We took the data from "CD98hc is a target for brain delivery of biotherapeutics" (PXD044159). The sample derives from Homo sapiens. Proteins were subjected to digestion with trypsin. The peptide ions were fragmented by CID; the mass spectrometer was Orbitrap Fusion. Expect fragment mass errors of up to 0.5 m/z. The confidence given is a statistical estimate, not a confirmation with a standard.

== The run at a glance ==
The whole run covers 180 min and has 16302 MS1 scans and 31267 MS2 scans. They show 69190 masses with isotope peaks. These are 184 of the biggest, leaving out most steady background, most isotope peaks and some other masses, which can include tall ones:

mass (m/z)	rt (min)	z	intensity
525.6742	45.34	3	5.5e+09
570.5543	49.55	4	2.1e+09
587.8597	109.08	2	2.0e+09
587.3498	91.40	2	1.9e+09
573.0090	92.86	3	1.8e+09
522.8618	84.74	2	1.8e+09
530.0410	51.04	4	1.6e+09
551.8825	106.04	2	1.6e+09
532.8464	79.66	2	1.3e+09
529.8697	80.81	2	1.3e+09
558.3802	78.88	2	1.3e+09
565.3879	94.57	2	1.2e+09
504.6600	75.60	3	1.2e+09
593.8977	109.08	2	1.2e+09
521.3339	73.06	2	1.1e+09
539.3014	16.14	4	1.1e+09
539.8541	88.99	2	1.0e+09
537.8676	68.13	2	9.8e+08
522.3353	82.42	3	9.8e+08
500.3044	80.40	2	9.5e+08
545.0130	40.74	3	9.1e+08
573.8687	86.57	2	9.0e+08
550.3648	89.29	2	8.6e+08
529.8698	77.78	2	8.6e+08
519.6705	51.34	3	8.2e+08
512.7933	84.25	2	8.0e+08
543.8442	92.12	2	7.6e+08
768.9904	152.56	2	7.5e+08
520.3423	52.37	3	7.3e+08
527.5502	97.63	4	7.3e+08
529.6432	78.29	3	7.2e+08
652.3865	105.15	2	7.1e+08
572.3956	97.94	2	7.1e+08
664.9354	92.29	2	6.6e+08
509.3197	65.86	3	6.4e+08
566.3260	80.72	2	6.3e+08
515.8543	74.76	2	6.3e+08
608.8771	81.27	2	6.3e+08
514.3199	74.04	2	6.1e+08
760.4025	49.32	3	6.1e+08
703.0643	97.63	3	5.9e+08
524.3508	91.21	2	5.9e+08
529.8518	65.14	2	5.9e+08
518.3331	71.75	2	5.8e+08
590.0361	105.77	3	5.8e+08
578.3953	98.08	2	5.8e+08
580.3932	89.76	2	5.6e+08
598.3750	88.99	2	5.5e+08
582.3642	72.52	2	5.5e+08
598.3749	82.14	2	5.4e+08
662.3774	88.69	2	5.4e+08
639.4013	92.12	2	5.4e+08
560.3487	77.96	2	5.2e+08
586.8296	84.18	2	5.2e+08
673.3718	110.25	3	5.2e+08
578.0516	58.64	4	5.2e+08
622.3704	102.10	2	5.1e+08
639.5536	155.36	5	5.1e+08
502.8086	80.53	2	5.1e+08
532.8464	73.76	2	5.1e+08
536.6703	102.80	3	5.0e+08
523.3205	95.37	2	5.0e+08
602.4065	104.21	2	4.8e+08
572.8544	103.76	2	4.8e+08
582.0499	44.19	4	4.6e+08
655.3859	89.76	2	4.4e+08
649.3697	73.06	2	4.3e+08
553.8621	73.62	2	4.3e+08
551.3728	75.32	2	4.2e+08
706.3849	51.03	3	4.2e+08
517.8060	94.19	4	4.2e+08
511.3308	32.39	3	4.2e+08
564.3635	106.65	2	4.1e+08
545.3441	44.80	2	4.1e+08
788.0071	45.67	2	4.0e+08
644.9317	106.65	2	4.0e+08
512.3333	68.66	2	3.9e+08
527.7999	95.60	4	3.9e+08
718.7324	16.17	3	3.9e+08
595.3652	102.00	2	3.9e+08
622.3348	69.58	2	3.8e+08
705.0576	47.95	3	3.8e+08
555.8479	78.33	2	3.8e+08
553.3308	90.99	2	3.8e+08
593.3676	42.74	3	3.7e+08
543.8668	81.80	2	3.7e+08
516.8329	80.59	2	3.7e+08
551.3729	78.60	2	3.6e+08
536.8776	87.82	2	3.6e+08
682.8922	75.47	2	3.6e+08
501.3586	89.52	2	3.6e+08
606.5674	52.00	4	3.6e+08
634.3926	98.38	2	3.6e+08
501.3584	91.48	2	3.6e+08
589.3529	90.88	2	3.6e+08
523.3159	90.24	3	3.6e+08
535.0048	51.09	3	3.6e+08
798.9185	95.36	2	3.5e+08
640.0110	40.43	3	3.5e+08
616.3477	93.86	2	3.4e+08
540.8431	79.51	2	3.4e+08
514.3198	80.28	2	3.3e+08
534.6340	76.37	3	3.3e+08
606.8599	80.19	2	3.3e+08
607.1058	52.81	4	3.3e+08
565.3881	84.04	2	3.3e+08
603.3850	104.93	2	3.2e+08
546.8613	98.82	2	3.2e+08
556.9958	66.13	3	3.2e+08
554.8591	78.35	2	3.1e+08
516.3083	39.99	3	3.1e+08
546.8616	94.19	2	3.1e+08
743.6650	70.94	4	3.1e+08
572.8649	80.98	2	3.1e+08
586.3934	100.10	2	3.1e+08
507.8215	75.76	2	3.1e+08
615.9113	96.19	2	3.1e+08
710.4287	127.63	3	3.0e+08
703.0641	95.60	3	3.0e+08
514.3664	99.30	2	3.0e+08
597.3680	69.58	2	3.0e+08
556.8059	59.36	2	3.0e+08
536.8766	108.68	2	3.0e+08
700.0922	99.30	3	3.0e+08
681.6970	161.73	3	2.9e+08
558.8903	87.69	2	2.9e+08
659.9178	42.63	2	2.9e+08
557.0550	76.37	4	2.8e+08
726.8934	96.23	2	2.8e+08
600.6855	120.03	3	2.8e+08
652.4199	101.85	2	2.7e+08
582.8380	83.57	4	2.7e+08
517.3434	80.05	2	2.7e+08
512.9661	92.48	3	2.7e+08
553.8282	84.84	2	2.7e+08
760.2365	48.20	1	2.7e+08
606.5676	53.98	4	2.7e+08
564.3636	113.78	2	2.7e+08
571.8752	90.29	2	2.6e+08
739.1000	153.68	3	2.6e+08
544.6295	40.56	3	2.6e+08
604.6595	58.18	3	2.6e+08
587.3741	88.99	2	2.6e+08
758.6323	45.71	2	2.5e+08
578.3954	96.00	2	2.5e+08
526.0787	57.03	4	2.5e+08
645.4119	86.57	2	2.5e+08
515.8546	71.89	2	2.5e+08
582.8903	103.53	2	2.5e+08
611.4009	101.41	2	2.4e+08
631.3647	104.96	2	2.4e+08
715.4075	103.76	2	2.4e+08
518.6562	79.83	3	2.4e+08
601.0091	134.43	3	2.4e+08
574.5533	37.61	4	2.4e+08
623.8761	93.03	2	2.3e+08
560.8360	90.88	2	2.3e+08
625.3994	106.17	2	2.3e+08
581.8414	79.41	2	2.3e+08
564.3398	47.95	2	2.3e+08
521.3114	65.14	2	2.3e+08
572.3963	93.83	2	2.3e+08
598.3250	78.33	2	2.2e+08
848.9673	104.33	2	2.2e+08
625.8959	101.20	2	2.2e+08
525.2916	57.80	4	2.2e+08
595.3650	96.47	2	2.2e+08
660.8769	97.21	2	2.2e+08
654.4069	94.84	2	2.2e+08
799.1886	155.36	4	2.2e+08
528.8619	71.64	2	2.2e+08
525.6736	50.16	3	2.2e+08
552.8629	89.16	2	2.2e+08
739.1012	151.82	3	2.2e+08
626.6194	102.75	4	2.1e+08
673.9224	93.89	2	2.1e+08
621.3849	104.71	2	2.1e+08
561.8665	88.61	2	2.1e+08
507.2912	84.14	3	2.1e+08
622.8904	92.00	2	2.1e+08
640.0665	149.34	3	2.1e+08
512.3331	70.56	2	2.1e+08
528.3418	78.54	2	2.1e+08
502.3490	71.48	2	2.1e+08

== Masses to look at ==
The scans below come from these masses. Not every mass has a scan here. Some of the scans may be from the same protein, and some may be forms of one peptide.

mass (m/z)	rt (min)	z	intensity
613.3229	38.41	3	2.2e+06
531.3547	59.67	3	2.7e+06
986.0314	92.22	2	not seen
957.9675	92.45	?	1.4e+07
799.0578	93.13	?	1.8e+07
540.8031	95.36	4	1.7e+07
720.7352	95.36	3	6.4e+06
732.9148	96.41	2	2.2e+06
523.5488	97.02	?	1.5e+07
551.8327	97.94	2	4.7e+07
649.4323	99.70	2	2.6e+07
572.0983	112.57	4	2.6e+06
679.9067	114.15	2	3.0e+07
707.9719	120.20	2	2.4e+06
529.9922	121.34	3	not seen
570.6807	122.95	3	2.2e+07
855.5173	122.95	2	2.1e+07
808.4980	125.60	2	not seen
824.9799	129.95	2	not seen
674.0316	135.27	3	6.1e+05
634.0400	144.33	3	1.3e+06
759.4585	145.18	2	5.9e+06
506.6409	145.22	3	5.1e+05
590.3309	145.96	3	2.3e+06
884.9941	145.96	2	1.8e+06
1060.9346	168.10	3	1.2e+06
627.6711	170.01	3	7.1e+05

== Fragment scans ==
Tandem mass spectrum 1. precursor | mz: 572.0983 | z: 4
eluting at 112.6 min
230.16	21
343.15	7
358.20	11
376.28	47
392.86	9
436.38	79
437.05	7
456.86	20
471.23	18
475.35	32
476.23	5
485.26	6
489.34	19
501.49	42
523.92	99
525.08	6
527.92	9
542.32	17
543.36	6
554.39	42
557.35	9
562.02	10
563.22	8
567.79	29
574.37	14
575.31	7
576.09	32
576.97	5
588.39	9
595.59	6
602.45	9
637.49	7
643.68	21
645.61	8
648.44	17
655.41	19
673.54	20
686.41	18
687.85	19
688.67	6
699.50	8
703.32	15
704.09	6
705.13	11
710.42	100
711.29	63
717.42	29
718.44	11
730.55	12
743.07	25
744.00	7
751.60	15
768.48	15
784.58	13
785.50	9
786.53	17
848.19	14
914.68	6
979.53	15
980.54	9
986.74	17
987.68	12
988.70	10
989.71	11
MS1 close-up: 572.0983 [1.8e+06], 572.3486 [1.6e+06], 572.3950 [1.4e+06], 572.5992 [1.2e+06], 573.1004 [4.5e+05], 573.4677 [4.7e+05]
Interpreted peaks:
523.92 → y11+++
436.38 → y9+++
376.28 → y1
501.49 → b3 or b11+++
475.35 → y2
576.09 → y8++
717.42 → b5
673.54 → b10++
979.53 → b7
751.60 → b11++
574.37 → y3
784.58 → y5
718.44 → b5 M+1
588.39 → b4
392.86 → y5++
980.54 → b7 M+1
785.50 → y5 M+1
575.31 → y3 M+1
343.15 → b1
476.23 → y2 M+1
Assignment: (tmt)-ISASEFDRPLRPIVVK(tmt)
Chance of being right: 99%
Lower-ranked matches: none found
Source protein: cGMP-specific 3',5'-cyclic phosphodiesterase (PDE5A, O76074)

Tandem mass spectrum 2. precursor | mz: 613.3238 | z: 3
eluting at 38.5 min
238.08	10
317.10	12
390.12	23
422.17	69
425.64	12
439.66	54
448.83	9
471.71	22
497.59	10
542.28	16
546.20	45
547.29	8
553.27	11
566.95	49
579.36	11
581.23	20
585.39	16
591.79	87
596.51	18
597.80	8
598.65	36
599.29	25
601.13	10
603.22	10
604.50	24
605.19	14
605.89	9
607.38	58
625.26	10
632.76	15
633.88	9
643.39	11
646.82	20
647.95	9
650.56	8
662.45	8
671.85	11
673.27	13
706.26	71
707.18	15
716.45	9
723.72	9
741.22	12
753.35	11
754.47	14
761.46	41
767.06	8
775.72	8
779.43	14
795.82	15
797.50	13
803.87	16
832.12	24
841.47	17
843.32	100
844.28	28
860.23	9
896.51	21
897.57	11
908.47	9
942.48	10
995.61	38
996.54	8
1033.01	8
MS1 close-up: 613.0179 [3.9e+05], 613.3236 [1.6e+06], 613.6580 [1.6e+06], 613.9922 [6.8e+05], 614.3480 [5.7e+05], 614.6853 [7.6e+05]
Interpreted peaks:
843.32 → y8
706.26 → y7
422.17 → y8++
607.38 → precursor-H2O+++
439.66 → b8-H2O++
566.95 → b10++
546.20 → y6
761.46 → y16++
995.61 → b9
844.28 → y8 M+1
599.29 → b5
471.71 → y9++
896.51 → b8
646.82 → b11++
803.87 → b15++
542.28 → b4
707.18 → y7 M+1
779.43 → b7-H2O
754.47 → b14++
797.50 → b7
317.10 → b1
897.57 → b8 M+1
942.48 → y9
448.83 → b8++
547.29 → y6 M+1
996.54 → b9 M+1
Assignment: (tmt)-SPGAGPTVVHC(cam)SAGVGR
Chance of being right: 99%
Lower-ranked matches: none found
Source protein: Receptor-type tyrosine-protein phosphatase beta (PTPRB, P23467)

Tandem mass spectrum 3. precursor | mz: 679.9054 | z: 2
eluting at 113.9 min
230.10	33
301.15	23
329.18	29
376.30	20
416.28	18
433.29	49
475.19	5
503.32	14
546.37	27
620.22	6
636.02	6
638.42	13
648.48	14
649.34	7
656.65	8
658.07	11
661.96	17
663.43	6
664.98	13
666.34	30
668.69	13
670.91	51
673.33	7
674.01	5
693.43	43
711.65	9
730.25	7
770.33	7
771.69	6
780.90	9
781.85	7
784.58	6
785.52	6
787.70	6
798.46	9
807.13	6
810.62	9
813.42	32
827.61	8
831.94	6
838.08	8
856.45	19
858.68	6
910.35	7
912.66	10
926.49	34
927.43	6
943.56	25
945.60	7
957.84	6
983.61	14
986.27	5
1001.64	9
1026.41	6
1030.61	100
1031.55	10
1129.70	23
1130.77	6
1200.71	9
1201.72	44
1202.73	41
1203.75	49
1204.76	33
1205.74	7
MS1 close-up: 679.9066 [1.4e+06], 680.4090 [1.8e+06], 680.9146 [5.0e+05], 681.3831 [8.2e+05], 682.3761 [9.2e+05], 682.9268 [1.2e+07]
Interpreted peaks:
1030.61 → y7
670.91 → precursor-H2O++
433.29 → y2
693.43 → y4
926.49 → b6
813.42 → b5
666.34 → b4
329.18 → b1
546.37 → y3
943.56 → y6
301.15 → a1
376.30 → y1
856.45 → y5
416.28 → b2
983.61 → b7
503.32 → b3
1031.55 → y7 M+1
927.43 → b6 M+1
475.19 → a3
Assignment: (tmt)-VSSYFLGK(tmt)
Chance of being right: 99%
Lower-ranked matches: none found
Source protein: Broad substrate specificity ATP-binding cassette transporter ABCG2 (ABCG2, Q9UNQ0)

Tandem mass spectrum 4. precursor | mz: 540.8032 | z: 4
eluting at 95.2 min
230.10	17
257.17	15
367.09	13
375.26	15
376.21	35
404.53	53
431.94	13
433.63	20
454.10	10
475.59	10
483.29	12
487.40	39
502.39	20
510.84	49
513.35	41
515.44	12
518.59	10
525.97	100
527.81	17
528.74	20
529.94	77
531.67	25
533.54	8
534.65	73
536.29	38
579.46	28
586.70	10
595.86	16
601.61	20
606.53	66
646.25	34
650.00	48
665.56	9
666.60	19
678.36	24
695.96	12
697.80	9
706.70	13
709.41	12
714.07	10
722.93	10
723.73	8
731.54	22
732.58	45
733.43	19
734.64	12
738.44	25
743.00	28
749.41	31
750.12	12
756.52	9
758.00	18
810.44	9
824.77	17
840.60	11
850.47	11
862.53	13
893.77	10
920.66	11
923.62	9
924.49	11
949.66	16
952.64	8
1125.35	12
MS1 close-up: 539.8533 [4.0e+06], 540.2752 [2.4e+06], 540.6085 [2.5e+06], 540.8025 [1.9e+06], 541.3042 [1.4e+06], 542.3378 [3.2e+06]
Interpreted peaks:
606.53 → y8++
404.53 → y8+++
650.00 → y9++
513.35 → y2
487.40 → a3
536.29 → precursor-H2O++++
376.21 → y1
749.41 → b5
743.00 → b12++
579.46 → b9++
678.36 → b4
502.39 → y6++
824.77 → b13++
949.66 → b7
595.86 → b14+++
257.17 → y2++
862.53 → b6
706.70 → y10++
515.44 → b3
475.59 → b7++
Assignment: (tmt)-ATLYALSHAVNNYHK(tmt)
Chance of being right: 99%
Lower-ranked matches: none found
Source protein: Apolipoprotein B-100 (APOB, P04114)

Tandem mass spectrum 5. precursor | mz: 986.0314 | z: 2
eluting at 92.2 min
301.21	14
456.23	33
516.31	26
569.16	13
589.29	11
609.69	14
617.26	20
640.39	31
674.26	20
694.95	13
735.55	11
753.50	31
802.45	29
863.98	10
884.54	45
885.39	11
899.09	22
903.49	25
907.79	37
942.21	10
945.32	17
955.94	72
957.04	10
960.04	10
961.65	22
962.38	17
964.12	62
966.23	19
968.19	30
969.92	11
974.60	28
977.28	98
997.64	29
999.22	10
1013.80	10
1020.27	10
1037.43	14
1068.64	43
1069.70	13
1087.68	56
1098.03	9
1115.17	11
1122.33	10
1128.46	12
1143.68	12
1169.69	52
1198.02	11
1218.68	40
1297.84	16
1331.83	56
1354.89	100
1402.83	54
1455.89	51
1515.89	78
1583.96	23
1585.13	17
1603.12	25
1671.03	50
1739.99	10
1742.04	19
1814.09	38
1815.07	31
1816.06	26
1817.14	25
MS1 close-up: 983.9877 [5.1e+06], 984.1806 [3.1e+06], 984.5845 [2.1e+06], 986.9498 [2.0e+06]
Interpreted peaks:
1354.89 → y13
977.28 → precursor-H2O++
1515.89 → b13
1331.83 → b11
1087.68 → b9
1402.83 → b12
1169.69 → y11
1455.89 → y14
1671.03 → y16
884.54 → y8
1068.64 → y10
1218.68 → b10
456.23 → y4
753.50 → y7
640.39 → y6
802.45 → b6
997.64 → y9
974.60 → b8
516.31 → b3
903.49 → b7
1583.96 → y15
899.09 → b16++
617.26 → b4
1585.13 → y15 M+1
1297.84 → y12
301.21 → b1
1069.70 → y10 M+1
885.39 → y8 M+1
735.55 → y7-H2O
1739.99 → b15
Assignment: (tmt)-ASQTGQTALMLAISHGR
Chance of being right: 99%
Lower-ranked matches: none found
Source protein: KN motif and ankyrin repeat domain-containing protein 3 (KANK3, Q6NY19)

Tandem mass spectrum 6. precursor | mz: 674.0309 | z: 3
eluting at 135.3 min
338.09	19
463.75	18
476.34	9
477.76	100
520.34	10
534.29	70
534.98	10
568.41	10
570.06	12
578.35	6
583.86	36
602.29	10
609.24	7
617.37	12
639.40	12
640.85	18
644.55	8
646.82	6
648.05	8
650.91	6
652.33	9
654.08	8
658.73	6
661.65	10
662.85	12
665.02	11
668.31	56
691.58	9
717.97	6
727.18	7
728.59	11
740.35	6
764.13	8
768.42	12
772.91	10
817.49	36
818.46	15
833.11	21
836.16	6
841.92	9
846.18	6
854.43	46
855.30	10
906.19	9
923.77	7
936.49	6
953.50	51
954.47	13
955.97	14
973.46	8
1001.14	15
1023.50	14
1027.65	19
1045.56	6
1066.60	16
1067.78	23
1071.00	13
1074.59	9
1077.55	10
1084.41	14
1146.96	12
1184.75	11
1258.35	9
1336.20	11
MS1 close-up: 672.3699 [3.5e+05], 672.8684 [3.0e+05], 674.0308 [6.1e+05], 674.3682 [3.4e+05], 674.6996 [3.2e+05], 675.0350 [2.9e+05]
Interpreted peaks:
668.31 → precursor-H2O+++
953.50 → y8
854.43 → y7
817.49 → b5
583.86 → b8++
1067.78 → b7
833.11 → b13-H2O++
338.09 → y2
640.85 → b9++
1066.60 → y9
818.46 → b5 M+1
639.40 → y5
768.42 → b12-H2O++
602.29 → y10++
568.41 → y4
772.91 → y13++
855.30 → y7 M+1
476.34 → b2
841.92 → b13++
691.58 → b10++
764.13 → y13-H2O++
923.77 → b14++
727.18 → b11++
740.35 → y6
717.97 → b11-H2O++
Assignment: (tmt)-VFPPFHLVNTATEYR
Chance of being right: 99%
Lower-ranked matches: none found
Source protein: Receptor-type tyrosine-protein phosphatase beta (PTPRB, P23467)

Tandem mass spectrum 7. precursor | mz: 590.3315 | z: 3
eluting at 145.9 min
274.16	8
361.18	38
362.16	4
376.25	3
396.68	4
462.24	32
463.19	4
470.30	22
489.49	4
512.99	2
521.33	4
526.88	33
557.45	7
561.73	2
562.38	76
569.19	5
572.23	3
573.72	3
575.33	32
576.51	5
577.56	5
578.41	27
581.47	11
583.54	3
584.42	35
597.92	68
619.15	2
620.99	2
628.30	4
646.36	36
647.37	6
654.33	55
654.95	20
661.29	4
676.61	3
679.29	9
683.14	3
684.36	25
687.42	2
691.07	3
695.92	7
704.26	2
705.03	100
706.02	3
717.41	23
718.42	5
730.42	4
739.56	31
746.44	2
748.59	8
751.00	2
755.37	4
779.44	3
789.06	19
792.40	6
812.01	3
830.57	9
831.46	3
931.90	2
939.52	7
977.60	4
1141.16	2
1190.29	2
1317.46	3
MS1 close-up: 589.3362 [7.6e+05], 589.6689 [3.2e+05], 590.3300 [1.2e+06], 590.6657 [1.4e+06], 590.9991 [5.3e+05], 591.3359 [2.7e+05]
Interpreted peaks:
705.03 → b12++
562.38 → b9++
597.92 → b10++
654.33 → b11++
361.18 → y3
646.36 → y6
584.42 → precursor-H2O+++
526.88 → b8++
462.24 → y4
575.33 → y5
739.56 → b13-H2O++
717.41 → y7
470.30 → b7++
789.06 → b14-H2O++
581.47 → y11++
830.57 → y8
679.29 → b5
274.16 → y2
748.59 → b13++
695.92 → b12-H2O++
939.52 → b7
647.37 → y6 M+1
792.40 → b6
576.51 → y5 M+1
718.42 → y7 M+1
489.49 → y9++
463.19 → y4 M+1
661.29 → b5-H2O
628.30 → y6-H2O
977.60 → y9
521.33 → b3
362.16 → y3 M+1
831.46 → y8 M+1
Assignment: (tmt)-AGYSALM(ox)LAALTSVR
Chance of being right: 99%
Lower-ranked matches: none found
Source protein: KN motif and ankyrin repeat domain-containing protein 3 (KANK3, Q6NY19)

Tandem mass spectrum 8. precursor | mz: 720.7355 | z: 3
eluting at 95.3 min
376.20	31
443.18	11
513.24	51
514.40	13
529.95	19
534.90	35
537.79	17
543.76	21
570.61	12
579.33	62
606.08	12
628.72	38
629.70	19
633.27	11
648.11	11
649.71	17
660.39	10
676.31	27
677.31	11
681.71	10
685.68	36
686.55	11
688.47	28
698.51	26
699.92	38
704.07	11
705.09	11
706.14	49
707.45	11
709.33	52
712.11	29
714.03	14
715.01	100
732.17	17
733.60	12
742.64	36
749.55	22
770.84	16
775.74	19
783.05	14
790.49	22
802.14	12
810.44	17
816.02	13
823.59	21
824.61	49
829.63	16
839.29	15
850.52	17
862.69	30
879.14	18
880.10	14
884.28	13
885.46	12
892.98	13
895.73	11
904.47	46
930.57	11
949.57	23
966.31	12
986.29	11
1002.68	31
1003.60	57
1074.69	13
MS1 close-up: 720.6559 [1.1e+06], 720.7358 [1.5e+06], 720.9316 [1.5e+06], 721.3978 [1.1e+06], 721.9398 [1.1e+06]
Same neutral mass as scan 4, in a different charge state and at about the same time. Recurring here: that scan's b5, b6, b7, b9++, b13++, y1 and y2.
Interpreted peaks:
715.01 → precursor-H2O+++
579.33 → b9++
1003.60 → y6
513.24 → y2
824.61 → b13++
904.47 → y5
628.72 → b10++
685.68 → b11++
534.90 → b8-H2O++
376.20 → y1
862.69 → b6
676.31 → y3
949.57 → b7
790.49 → y4
749.55 → b5
823.59 → y12++
537.79 → y7++
892.98 → b14++
514.40 → y2 M+1
1074.69 → y7
677.31 → y3 M+1
930.57 → y14++
660.39 → b4-H2O
Assignment: (tmt)-ATLYALSHAVNNYHK(tmt)
Chance of being right: 99%
Lower-ranked matches: none found
Source protein: Apolipoprotein B-100 (APOB, P04114)

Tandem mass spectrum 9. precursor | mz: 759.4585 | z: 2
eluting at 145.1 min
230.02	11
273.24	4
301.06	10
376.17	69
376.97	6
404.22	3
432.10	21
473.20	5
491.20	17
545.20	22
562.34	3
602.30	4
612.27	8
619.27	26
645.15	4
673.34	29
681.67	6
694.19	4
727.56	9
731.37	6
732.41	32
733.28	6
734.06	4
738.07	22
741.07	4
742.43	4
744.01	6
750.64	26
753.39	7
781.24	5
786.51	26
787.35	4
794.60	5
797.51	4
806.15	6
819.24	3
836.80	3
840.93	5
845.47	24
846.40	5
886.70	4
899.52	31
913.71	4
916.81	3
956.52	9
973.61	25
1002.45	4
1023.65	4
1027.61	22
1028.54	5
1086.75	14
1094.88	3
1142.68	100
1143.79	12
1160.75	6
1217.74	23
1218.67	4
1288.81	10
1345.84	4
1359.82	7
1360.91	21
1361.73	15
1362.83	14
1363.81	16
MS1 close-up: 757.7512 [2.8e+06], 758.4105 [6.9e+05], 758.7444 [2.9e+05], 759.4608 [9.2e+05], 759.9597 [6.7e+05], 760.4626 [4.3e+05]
Interpreted peaks:
1142.68 → b8
376.17 → y1
732.41 → y4
899.52 → b6
673.34 → b4
750.64 → precursor-H2O++
786.51 → b5
619.27 → y3
973.61 → y6
845.47 → y5
1217.74 → y8
545.20 → b3
1027.61 → b7
432.10 → b2
491.20 → y2
1086.75 → y7
1143.79 → b8 M+1
301.06 → b1
956.52 → y6-NH3
733.28 → y4 M+1
846.40 → y5 M+1
473.20 → y2-H2O
1028.54 → b7 M+1
602.30 → y3-NH3
1218.67 → y8 M+1
273.24 → a1
787.35 → b5 M+1
404.22 → a2
Assignment: (tmt)-AMLQLLQDK(tmt)
Chance of being right: 99%
Lower-ranked matches: none found
Source protein: Interferon-induced GTP-binding protein Mx1 (MX1, P20591)

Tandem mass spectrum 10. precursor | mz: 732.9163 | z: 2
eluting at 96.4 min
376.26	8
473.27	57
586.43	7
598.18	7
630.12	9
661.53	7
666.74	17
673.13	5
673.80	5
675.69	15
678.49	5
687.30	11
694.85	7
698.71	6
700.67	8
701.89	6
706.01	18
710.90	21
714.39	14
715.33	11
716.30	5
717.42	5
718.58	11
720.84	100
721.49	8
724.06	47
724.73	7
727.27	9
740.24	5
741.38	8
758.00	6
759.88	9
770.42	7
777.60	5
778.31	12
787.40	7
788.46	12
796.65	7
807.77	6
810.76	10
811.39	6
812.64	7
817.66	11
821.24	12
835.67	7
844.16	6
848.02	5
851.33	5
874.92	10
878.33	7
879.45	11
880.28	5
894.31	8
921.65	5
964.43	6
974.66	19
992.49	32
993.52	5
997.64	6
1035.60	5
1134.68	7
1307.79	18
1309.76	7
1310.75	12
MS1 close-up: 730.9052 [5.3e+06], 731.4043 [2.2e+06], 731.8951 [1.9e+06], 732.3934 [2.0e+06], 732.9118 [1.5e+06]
Interpreted peaks:
473.27 → y2
724.06 → precursor-H2O++
992.49 → b6
974.66 → y6
778.31 → b4
788.46 → y5
879.45 → b5
687.30 → y4
376.26 → y1
586.43 → y3
770.42 → y5-H2O
1134.68 → y7
964.43 → a6
993.52 → b6 M+1
880.28 → b5 M+1
Assignment: (tmt)-TC(cam)WTTLPK(tmt)
Chance of being right: 99%
Lower-ranked matches: none found
Source protein: Protein Wnt-7b (WNT7B, P56706)

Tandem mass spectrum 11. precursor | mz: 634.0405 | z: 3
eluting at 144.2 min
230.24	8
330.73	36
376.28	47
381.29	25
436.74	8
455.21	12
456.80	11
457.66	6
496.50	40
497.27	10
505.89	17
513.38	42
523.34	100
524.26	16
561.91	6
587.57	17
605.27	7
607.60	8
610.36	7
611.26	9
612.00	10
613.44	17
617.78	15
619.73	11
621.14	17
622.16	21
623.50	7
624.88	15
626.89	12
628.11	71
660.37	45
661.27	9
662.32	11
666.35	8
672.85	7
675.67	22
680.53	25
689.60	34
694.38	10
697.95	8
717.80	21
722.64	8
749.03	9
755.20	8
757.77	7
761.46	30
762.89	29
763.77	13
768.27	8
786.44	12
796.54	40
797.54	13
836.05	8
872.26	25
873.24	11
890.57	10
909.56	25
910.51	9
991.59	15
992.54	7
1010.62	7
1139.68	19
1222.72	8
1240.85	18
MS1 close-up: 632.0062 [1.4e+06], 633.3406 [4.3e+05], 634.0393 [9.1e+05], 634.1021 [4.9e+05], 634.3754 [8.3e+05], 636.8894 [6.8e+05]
Interpreted peaks:
523.34 → y2
628.11 → precursor-H2O+++
376.28 → y1
660.37 → y3
513.38 → b3
796.54 → b5
496.50 → y6++
330.73 → y3++
689.60 → b10++
761.46 → y4
762.89 → b11++
909.56 → b6
680.53 → b10-H2O++
381.29 → y4++
1139.68 → b8
1240.85 → b9
621.14 → b9++
505.89 → b7++
524.26 → y2 M+1
991.59 → y6
797.54 → b5 M+1
786.44 → y11++
455.21 → b6++
890.57 → y5
694.38 → y9++
612.00 → b9-H2O++
910.51 → b6 M+1
661.27 → y3 M+1
1222.72 → b9-H2O
610.36 → b4
1010.62 → b7
992.54 → y6 M+1
Assignment: (tmt)-VLAPWITETHFK(tmt)
Chance of being right: 99%
Lower-ranked matches: none found
Source protein: Receptor-type tyrosine-protein phosphatase beta (PTPRB, P23467)

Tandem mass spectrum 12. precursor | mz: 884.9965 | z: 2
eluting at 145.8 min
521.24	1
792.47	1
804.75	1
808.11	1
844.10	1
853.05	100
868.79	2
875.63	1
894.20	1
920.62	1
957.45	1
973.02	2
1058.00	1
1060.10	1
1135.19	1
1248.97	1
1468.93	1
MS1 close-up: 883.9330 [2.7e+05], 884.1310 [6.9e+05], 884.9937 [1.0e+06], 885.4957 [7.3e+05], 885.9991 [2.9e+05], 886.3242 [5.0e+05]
Interpreted peaks: nothing assigned
Assignment: (tmt)-AGYSALM(ox)LAALTSVR
Chance of being right: 60%
Lower-ranked matches: other, 40%
Source protein: KN motif and ankyrin repeat domain-containing protein 3 (KANK3, Q6NY19), if the peptide is right

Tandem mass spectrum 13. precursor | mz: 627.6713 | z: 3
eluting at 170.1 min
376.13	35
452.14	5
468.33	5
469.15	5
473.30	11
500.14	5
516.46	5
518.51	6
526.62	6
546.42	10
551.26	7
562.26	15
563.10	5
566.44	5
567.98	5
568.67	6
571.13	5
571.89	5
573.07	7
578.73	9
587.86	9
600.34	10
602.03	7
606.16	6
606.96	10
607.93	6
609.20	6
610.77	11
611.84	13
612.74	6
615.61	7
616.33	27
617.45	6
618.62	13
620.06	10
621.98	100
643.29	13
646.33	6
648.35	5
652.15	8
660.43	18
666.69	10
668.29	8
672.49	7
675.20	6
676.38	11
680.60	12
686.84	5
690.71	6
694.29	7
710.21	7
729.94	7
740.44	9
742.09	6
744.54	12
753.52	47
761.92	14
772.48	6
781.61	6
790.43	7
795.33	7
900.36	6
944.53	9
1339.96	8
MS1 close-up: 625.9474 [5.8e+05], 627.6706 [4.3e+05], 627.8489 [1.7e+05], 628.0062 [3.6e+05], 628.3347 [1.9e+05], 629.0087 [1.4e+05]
Interpreted peaks:
621.98 → precursor-H2O+++
753.52 → b10++
376.13 → y1
660.43 → b9++
562.26 → y2
643.29 → b3
744.54 → b10-H2O++
676.38 → y3 or y9++
610.77 → y8-H2O++
620.06 → y8++
546.42 → b7++
944.53 → b6
790.43 → y4
526.62 → y6++
469.15 → y5++
563.10 → y2 M+1
Assignment: (tmt)-NWLSVDFNNWK(tmt)
Chance of being right: 99%
Lower-ranked matches: none found
Source protein: Prostaglandin E synthase 3 (PTGES3, Q15185)

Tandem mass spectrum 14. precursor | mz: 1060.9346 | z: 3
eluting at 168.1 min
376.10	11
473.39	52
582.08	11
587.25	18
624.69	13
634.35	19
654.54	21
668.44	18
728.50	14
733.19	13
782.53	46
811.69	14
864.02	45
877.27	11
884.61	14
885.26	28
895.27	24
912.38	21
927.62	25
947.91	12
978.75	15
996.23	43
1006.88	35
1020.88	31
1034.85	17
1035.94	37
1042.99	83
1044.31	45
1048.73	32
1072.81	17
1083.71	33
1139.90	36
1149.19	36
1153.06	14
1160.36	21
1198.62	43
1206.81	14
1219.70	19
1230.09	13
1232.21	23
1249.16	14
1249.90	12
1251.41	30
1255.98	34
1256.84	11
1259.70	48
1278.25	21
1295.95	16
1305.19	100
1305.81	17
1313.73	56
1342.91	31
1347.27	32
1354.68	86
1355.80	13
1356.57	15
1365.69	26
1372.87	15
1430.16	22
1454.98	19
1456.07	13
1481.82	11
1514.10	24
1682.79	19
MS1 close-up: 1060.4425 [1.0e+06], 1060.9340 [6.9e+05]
Interpreted peaks:
1305.19 → b19++
1354.68 → b20++
1313.73 → y19++
473.39 → y2
782.53 → b9++
864.02 → b10++
1198.62 → b17++
1149.19 → b16++
1255.98 → b18++
1083.71 → b15-H2O++
1232.21 → y18++
654.54 → y4-NH3
912.38 → b11++
1454.98 → y12
587.25 → b6++
668.44 → b7++
884.61 → y6
1456.07 → y12 M+1
947.91 → b12++
376.10 → y1
Assignment: (tmt)-LPDYK(tmt)PYPMYPATTSLVNVVPK(tmt)
Chance of being right: 99%
Lower-ranked matches: none found
Source protein: Cyclin-dependent kinase 5 (CDK5, Q00535)

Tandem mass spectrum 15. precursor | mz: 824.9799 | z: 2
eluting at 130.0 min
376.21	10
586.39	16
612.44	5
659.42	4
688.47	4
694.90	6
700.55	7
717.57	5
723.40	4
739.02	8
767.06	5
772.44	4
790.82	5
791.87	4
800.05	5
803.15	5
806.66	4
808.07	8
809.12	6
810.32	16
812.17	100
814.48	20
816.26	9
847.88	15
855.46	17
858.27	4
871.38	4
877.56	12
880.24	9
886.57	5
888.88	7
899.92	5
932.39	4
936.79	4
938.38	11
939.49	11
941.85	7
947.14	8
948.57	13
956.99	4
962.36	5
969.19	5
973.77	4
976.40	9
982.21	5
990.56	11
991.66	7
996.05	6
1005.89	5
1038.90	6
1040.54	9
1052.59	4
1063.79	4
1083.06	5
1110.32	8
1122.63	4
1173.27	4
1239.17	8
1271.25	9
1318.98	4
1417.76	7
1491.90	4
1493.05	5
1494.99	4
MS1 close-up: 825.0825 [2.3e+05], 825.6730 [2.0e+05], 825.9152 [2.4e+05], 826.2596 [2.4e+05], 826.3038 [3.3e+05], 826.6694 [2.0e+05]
Interpreted peaks:
586.39 → y3
877.56 → y5
990.56 → y6
376.21 → y1
816.26 → precursor-H2O++
991.66 → y6 M+1
700.55 → y4-NH3
717.57 → y4
772.44 → b5
932.39 → b6
659.42 → b4
Assignment: (tmt)-TQSILC(cam)MPIK(tmt)
Chance of being right: 90%
Lower-ranked matches: none found
Source protein: cGMP-specific 3',5'-cyclic phosphodiesterase (PDE5A, O76074)

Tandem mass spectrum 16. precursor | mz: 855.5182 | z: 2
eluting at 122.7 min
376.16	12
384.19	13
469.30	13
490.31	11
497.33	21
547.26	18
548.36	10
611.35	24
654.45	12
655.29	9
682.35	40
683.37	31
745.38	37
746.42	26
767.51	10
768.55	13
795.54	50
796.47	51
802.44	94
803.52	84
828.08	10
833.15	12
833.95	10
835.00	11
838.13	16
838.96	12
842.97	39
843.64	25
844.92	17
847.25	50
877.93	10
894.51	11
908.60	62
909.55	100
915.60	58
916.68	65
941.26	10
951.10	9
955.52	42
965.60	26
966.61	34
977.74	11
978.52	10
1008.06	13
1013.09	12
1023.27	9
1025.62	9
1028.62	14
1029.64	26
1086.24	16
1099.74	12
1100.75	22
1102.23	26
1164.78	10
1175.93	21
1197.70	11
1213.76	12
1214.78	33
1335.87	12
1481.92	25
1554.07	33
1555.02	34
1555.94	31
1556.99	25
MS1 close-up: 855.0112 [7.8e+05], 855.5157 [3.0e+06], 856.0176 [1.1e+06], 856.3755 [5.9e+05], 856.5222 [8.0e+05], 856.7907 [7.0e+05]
Interpreted peaks:
802.44 → y7
908.60 → b7
915.60 → y8
795.54 → b6
682.35 → b5
745.38 → y6
965.60 → b8
611.35 → b4
497.33 → b3
547.26 → y4
1028.62 → y9
384.19 → b2
469.30 → a3
1099.74 → y10
376.16 → y1
1213.76 → y11
654.45 → a5
490.31 → y3
767.51 → a6
Assignment: (tmt)-PGLNAILGPTGGGK(tmt)
Chance of being right: 99%
Lower-ranked matches: none found
Source protein: Broad substrate specificity ATP-binding cassette transporter ABCG2 (ABCG2, Q9UNQ0)

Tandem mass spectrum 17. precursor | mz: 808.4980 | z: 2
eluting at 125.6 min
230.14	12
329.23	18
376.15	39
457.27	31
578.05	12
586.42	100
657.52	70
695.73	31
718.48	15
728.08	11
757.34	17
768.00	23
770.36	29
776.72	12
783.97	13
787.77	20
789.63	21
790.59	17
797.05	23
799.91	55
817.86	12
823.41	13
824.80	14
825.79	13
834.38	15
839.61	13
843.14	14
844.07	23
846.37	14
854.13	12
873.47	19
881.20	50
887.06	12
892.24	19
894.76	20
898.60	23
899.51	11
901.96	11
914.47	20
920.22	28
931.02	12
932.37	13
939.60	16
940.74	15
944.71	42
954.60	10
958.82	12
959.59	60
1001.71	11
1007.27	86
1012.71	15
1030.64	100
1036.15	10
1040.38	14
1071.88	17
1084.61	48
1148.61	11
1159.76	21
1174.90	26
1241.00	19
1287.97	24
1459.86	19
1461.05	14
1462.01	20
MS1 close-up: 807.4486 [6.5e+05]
Interpreted peaks:
1030.64 → b7
586.42 → y3
657.52 → y4
959.59 → b6
799.91 → precursor-H2O++
376.15 → y1
457.27 → b2
898.60 → y6
1159.76 → y8
329.23 → b1
718.48 → b4
1012.71 → y7
846.37 → b5
899.51 → y6 M+1
Assignment: (tmt)-VQFNQIAPLK(tmt)
Chance of being right: 99%
Lower-ranked matches: none found
Source protein: Contactin-associated protein-like 2 (CNTNAP2, Q9UHC6)

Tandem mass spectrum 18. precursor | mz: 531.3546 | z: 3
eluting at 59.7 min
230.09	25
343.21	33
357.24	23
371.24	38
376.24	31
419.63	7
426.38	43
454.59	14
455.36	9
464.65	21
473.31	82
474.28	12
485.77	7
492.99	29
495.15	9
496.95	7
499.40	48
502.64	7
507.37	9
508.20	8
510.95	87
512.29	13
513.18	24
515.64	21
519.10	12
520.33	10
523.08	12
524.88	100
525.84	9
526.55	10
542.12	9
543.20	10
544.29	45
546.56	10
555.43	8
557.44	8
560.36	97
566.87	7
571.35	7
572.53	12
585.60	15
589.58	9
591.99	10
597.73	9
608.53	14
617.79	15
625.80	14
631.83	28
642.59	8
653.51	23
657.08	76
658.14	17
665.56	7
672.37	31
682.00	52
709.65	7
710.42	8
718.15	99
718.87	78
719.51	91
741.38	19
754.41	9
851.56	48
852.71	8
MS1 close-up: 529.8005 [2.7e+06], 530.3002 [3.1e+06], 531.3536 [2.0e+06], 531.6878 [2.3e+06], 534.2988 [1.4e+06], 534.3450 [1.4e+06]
Interpreted peaks:
524.88 → b6++
560.36 → b7++
473.31 → y2
851.56 → y6
544.29 → y3
426.38 → y6++
371.24 → b3++
376.24 → y1
653.51 → y8++
741.38 → b3
474.28 → y2 M+1
754.41 → y5
852.71 → y6 M+1
419.63 → b4++
Assignment: (tmt)-GPK(tmt)PPIAPK(tmt)
Chance of being right: 99%
Lower-ranked matches: none found
Source protein: FYVE, RhoGEF and PH domain-containing protein 5 (FGD5, Q6ZNL6)

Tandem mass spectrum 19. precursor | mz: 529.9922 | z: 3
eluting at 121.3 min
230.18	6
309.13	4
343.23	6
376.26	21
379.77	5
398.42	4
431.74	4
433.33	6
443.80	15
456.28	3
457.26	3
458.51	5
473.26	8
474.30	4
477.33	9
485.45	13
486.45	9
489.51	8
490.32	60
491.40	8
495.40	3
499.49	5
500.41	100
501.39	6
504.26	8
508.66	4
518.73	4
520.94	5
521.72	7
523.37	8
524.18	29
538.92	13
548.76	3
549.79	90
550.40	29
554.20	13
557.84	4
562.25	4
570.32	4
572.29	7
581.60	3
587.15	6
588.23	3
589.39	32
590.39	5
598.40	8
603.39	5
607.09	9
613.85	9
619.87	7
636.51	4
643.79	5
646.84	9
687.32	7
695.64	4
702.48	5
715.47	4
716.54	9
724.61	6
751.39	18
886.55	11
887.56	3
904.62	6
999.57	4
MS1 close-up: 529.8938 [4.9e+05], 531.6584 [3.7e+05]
Interpreted peaks:
500.41 → b7++
549.79 → b8++
490.32 → y2
589.39 → y3
524.18 → precursor-H2O+++
376.26 → y1
443.80 → b6++
886.55 → b6
607.09 → b9++
598.40 → b4
473.26 → y2-NH3
379.77 → b5++
590.39 → y3 M+1
702.48 → y4
499.49 → b3
999.57 → b7
887.56 → b6 M+1
Assignment: (tmt)-VIGVC(cam)QLVNK(tmt)
Chance of being right: 99%
Lower-ranked matches: none found
Source protein: cGMP-specific 3',5'-cyclic phosphodiesterase (PDE5A, O76074)

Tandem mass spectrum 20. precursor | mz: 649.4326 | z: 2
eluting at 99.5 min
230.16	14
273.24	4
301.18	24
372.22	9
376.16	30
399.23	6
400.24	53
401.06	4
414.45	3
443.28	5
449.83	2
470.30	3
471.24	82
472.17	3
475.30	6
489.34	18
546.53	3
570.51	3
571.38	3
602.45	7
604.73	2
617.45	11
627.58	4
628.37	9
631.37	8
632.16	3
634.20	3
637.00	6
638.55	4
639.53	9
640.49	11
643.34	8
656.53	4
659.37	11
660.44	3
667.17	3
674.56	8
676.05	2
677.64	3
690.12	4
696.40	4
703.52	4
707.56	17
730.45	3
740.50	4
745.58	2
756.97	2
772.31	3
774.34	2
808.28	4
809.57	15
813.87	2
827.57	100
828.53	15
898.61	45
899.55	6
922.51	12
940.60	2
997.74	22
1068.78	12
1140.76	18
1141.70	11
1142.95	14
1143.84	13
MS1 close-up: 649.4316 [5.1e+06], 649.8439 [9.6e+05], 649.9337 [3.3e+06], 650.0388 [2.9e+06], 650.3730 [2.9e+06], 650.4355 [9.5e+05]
Interpreted peaks:
827.57 → y6
471.24 → b3
400.24 → b2
898.61 → y7
376.16 → y1
301.18 → b1
997.74 → y8
489.34 → y2
809.57 → b7
828.53 → y6 M+1
922.51 → b8
640.49 → precursor-H2O++
659.37 → y4
639.53 → b5
372.22 → a2
602.45 → y3
899.55 → y7 M+1
443.28 → a3
273.24 → a1
696.40 → b6
401.06 → b2 M+1
730.45 → y5
660.44 → y4 M+1
414.45 → y6++
472.17 → b3 M+1
449.83 → y7++
Assignment: (tmt)-AVAPAGILK(tmt)
Chance of being right: 99%
Lower-ranked matches: none found
Source protein: KN motif and ankyrin repeat domain-containing protein 3 (KANK3, Q6NY19)

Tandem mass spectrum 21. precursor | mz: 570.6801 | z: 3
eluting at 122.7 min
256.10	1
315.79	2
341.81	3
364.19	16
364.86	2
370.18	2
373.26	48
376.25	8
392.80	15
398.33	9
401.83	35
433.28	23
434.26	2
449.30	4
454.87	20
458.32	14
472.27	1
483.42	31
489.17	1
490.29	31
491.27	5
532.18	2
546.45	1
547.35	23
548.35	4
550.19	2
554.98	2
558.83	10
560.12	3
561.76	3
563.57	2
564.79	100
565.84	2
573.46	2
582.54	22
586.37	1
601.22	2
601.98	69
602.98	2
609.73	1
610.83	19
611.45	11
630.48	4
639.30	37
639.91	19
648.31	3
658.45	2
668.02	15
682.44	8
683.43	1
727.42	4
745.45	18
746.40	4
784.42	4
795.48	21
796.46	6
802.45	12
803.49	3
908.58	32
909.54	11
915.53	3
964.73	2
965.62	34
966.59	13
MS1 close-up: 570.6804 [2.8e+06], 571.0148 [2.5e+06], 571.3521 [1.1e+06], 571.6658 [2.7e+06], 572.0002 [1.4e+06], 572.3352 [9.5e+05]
The same neutral mass as scan 16, in a different charge state and at about the same time. Shared peaks include scan 16's b7, b8, y1, y3, y4, y6, y7 and y8.
Interpreted peaks:
564.79 → precursor-H2O+++
601.98 → b11-H2O++
373.26 → y6++
639.30 → b12++
401.83 → y7++
965.62 → b8
908.58 → b7
483.42 → b8++
490.29 → y3
547.35 → y4
433.28 → y2
582.54 → b10++
795.48 → b6
454.87 → b7++
610.83 → b11++
745.45 → y6
392.80 → y7-H2O++
668.02 → b13++
458.32 → y8++
966.59 → b8 M+1
802.45 → y7
909.54 → b7 M+1
611.45 → b4
398.33 → b6++
376.25 → y1
682.44 → b5
796.46 → b6 M+1
491.27 → y3 M+1
746.40 → y6 M+1
449.30 → y8-H2O++
727.42 → y6-H2O
784.42 → y7-H2O
548.35 → y4 M+1
803.49 → y7 M+1
648.31 → y5
915.53 → y8
434.26 → y2 M+1
573.46 → b10-H2O++
683.43 → b5 M+1
Assignment: (tmt)-PGLNAILGPTGGGK(tmt)
Chance of being right: 99%
Lower-ranked matches: none found
Source protein: Broad substrate specificity ATP-binding cassette transporter ABCG2 (ABCG2, Q9UNQ0)

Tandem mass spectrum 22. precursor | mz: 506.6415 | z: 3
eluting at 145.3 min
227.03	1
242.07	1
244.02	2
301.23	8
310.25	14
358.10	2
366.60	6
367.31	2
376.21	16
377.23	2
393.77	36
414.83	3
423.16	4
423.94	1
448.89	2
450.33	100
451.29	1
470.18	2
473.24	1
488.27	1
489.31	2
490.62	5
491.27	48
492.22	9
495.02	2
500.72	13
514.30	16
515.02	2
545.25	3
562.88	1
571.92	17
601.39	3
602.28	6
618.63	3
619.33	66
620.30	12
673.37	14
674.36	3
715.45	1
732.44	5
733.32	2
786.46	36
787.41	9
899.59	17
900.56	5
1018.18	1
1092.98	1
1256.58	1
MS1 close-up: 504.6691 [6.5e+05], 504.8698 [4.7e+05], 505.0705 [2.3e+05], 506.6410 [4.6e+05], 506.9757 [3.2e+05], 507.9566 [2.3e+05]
Same neutral mass as scan 9, in a different charge state and at about the same time. Recurring here: scan 9's b3, b4, b5, b6, y1, y2, y3 and y4.
Interpreted peaks:
450.33 → b6++
619.33 → y3
491.27 → y2
786.46 → b5
393.77 → b5++
571.92 → b8++
899.59 → b6
376.21 → y1
514.30 → b7++
673.37 → b4
310.25 → y3++
500.72 → precursor-H2O+++
620.30 → y3 M+1
787.41 → b5 M+1
492.22 → y2 M+1
301.23 → b1
366.60 → y4++
602.28 → y3-NH3
900.56 → b6 M+1
732.44 → y4
423.16 → y5++
601.39 → y3-H2O
674.36 → b4 M+1
545.25 → b3
733.32 → y4 M+1
377.23 → y1 M+1
Assignment: (tmt)-AMLQLLQDK(tmt)
Chance of being right: 99%
Lower-ranked matches: none found
Source protein: Interferon-induced GTP-binding protein Mx1 (MX1, P20591)

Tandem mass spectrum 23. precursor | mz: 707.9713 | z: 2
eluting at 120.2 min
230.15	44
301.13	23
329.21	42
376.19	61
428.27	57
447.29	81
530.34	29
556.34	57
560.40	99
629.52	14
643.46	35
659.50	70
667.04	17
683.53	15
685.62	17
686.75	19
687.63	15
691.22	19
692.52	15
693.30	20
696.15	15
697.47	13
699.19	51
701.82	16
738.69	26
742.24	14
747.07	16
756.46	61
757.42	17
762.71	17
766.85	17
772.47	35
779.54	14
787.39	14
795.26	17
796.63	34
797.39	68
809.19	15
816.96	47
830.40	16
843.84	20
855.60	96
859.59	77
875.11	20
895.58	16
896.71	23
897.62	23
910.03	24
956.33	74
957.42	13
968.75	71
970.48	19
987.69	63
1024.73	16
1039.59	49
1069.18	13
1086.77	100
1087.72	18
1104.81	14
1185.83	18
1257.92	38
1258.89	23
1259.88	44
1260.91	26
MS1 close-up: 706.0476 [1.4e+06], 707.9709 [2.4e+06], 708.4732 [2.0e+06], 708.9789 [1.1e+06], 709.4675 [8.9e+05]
Interpreted peaks:
1086.77 → y8
560.40 → y3
855.60 → b6
447.29 → y2
859.59 → y6
968.75 → b7
659.50 → y4
987.69 → y7
756.46 → b5
376.19 → y1
428.27 → b2
556.34 → b3
699.19 → precursor-H2O++
1039.59 → b8
329.21 → b1
772.47 → y5
643.46 → b4
301.13 → a1
1087.72 → y8 M+1
757.42 → b5 M+1
Assignment: (tmt)-VVQSLVIAK(tmt)
Chance of being right: 99%
Lower-ranked matches: none found
Source protein: Receptor-type tyrosine-protein phosphatase beta (PTPRB, P23467)

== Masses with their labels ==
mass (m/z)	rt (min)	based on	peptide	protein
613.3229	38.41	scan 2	(tmt)-SPGAGPTVVHC(cam)SAGVGR	PTPRB
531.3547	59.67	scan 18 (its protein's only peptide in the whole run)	(tmt)-GPK(tmt)PPIAPK(tmt)	FGD5 (rests on one peptide)
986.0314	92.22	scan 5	(tmt)-ASQTGQTALMLAISHGR	KANK3
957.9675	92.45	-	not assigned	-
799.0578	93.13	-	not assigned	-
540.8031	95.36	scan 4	(tmt)-ATLYALSHAVNNYHK(tmt)	APOB
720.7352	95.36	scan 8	(tmt)-ATLYALSHAVNNYHK(tmt)	APOB
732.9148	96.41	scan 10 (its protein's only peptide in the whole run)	(tmt)-TC(cam)WTTLPK(tmt)	WNT7B (rests on one peptide)
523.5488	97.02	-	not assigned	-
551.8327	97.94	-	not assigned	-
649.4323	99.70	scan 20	(tmt)-AVAPAGILK(tmt)	KANK3
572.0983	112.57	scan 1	(tmt)-ISASEFDRPLRPIVVK(tmt)	PDE5A
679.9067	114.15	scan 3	(tmt)-VSSYFLGK(tmt)	ABCG2
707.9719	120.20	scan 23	(tmt)-VVQSLVIAK(tmt)	PTPRB
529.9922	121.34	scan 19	(tmt)-VIGVC(cam)QLVNK(tmt)	PDE5A
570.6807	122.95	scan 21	(tmt)-PGLNAILGPTGGGK(tmt)	ABCG2
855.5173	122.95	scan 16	(tmt)-PGLNAILGPTGGGK(tmt)	ABCG2
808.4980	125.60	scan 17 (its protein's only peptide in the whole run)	(tmt)-VQFNQIAPLK(tmt)	CNTNAP2 (rests on one peptide)
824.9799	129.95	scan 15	(tmt)-TQSILC(cam)MPIK(tmt)	PDE5A
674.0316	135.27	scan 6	(tmt)-VFPPFHLVNTATEYR	PTPRB
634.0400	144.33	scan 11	(tmt)-VLAPWITETHFK(tmt)	PTPRB
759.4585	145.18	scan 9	(tmt)-AMLQLLQDK(tmt)	MX1
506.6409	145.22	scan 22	(tmt)-AMLQLLQDK(tmt)	MX1
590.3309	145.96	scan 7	(tmt)-AGYSALM(ox)LAALTSVR	KANK3
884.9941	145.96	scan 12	(tmt)-AGYSALM(ox)LAALTSVR (uncertain)	KANK3, if the peptide is right
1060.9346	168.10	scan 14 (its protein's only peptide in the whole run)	(tmt)-LPDYK(tmt)PYPMYPATTSLVNVVPK(tmt)	CDK5 (rests on one peptide)
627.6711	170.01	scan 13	(tmt)-NWLSVDFNNWK(tmt)	PTGES3

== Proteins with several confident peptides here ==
- Scans 1, 15 and 19: 3 peptides of cGMP-specific 3',5'-cyclic phosphodiesterase (PDE5A, O76074). These scans cover residues 101-116, 263-272 and 464-473 of its 875 residues.
- Scans 2, 6, 11 and 23: 4 peptides of Receptor-type tyrosine-protein phosphatase beta (PTPRB, P23467). These scans cover residues 335-346, 684-692, 860-874 and 1894-1910 of its 1997 residues.
- Scans 3, 16 and 21: 2 peptides of Broad substrate specificity ATP-binding cassette transporter ABCG2 (ABCG2, Q9UNQ0). These scans cover residues 73-86 and 466-473 of its 655 residues.
- Scans 5, 7 and 20: 3 peptides of KN motif and ankyrin repeat domain-containing protein 3 (KANK3, Q6NY19). These scans cover residues 438-446, 656-670 and 692-708 of its 821 residues. Scan 12 may belong here too.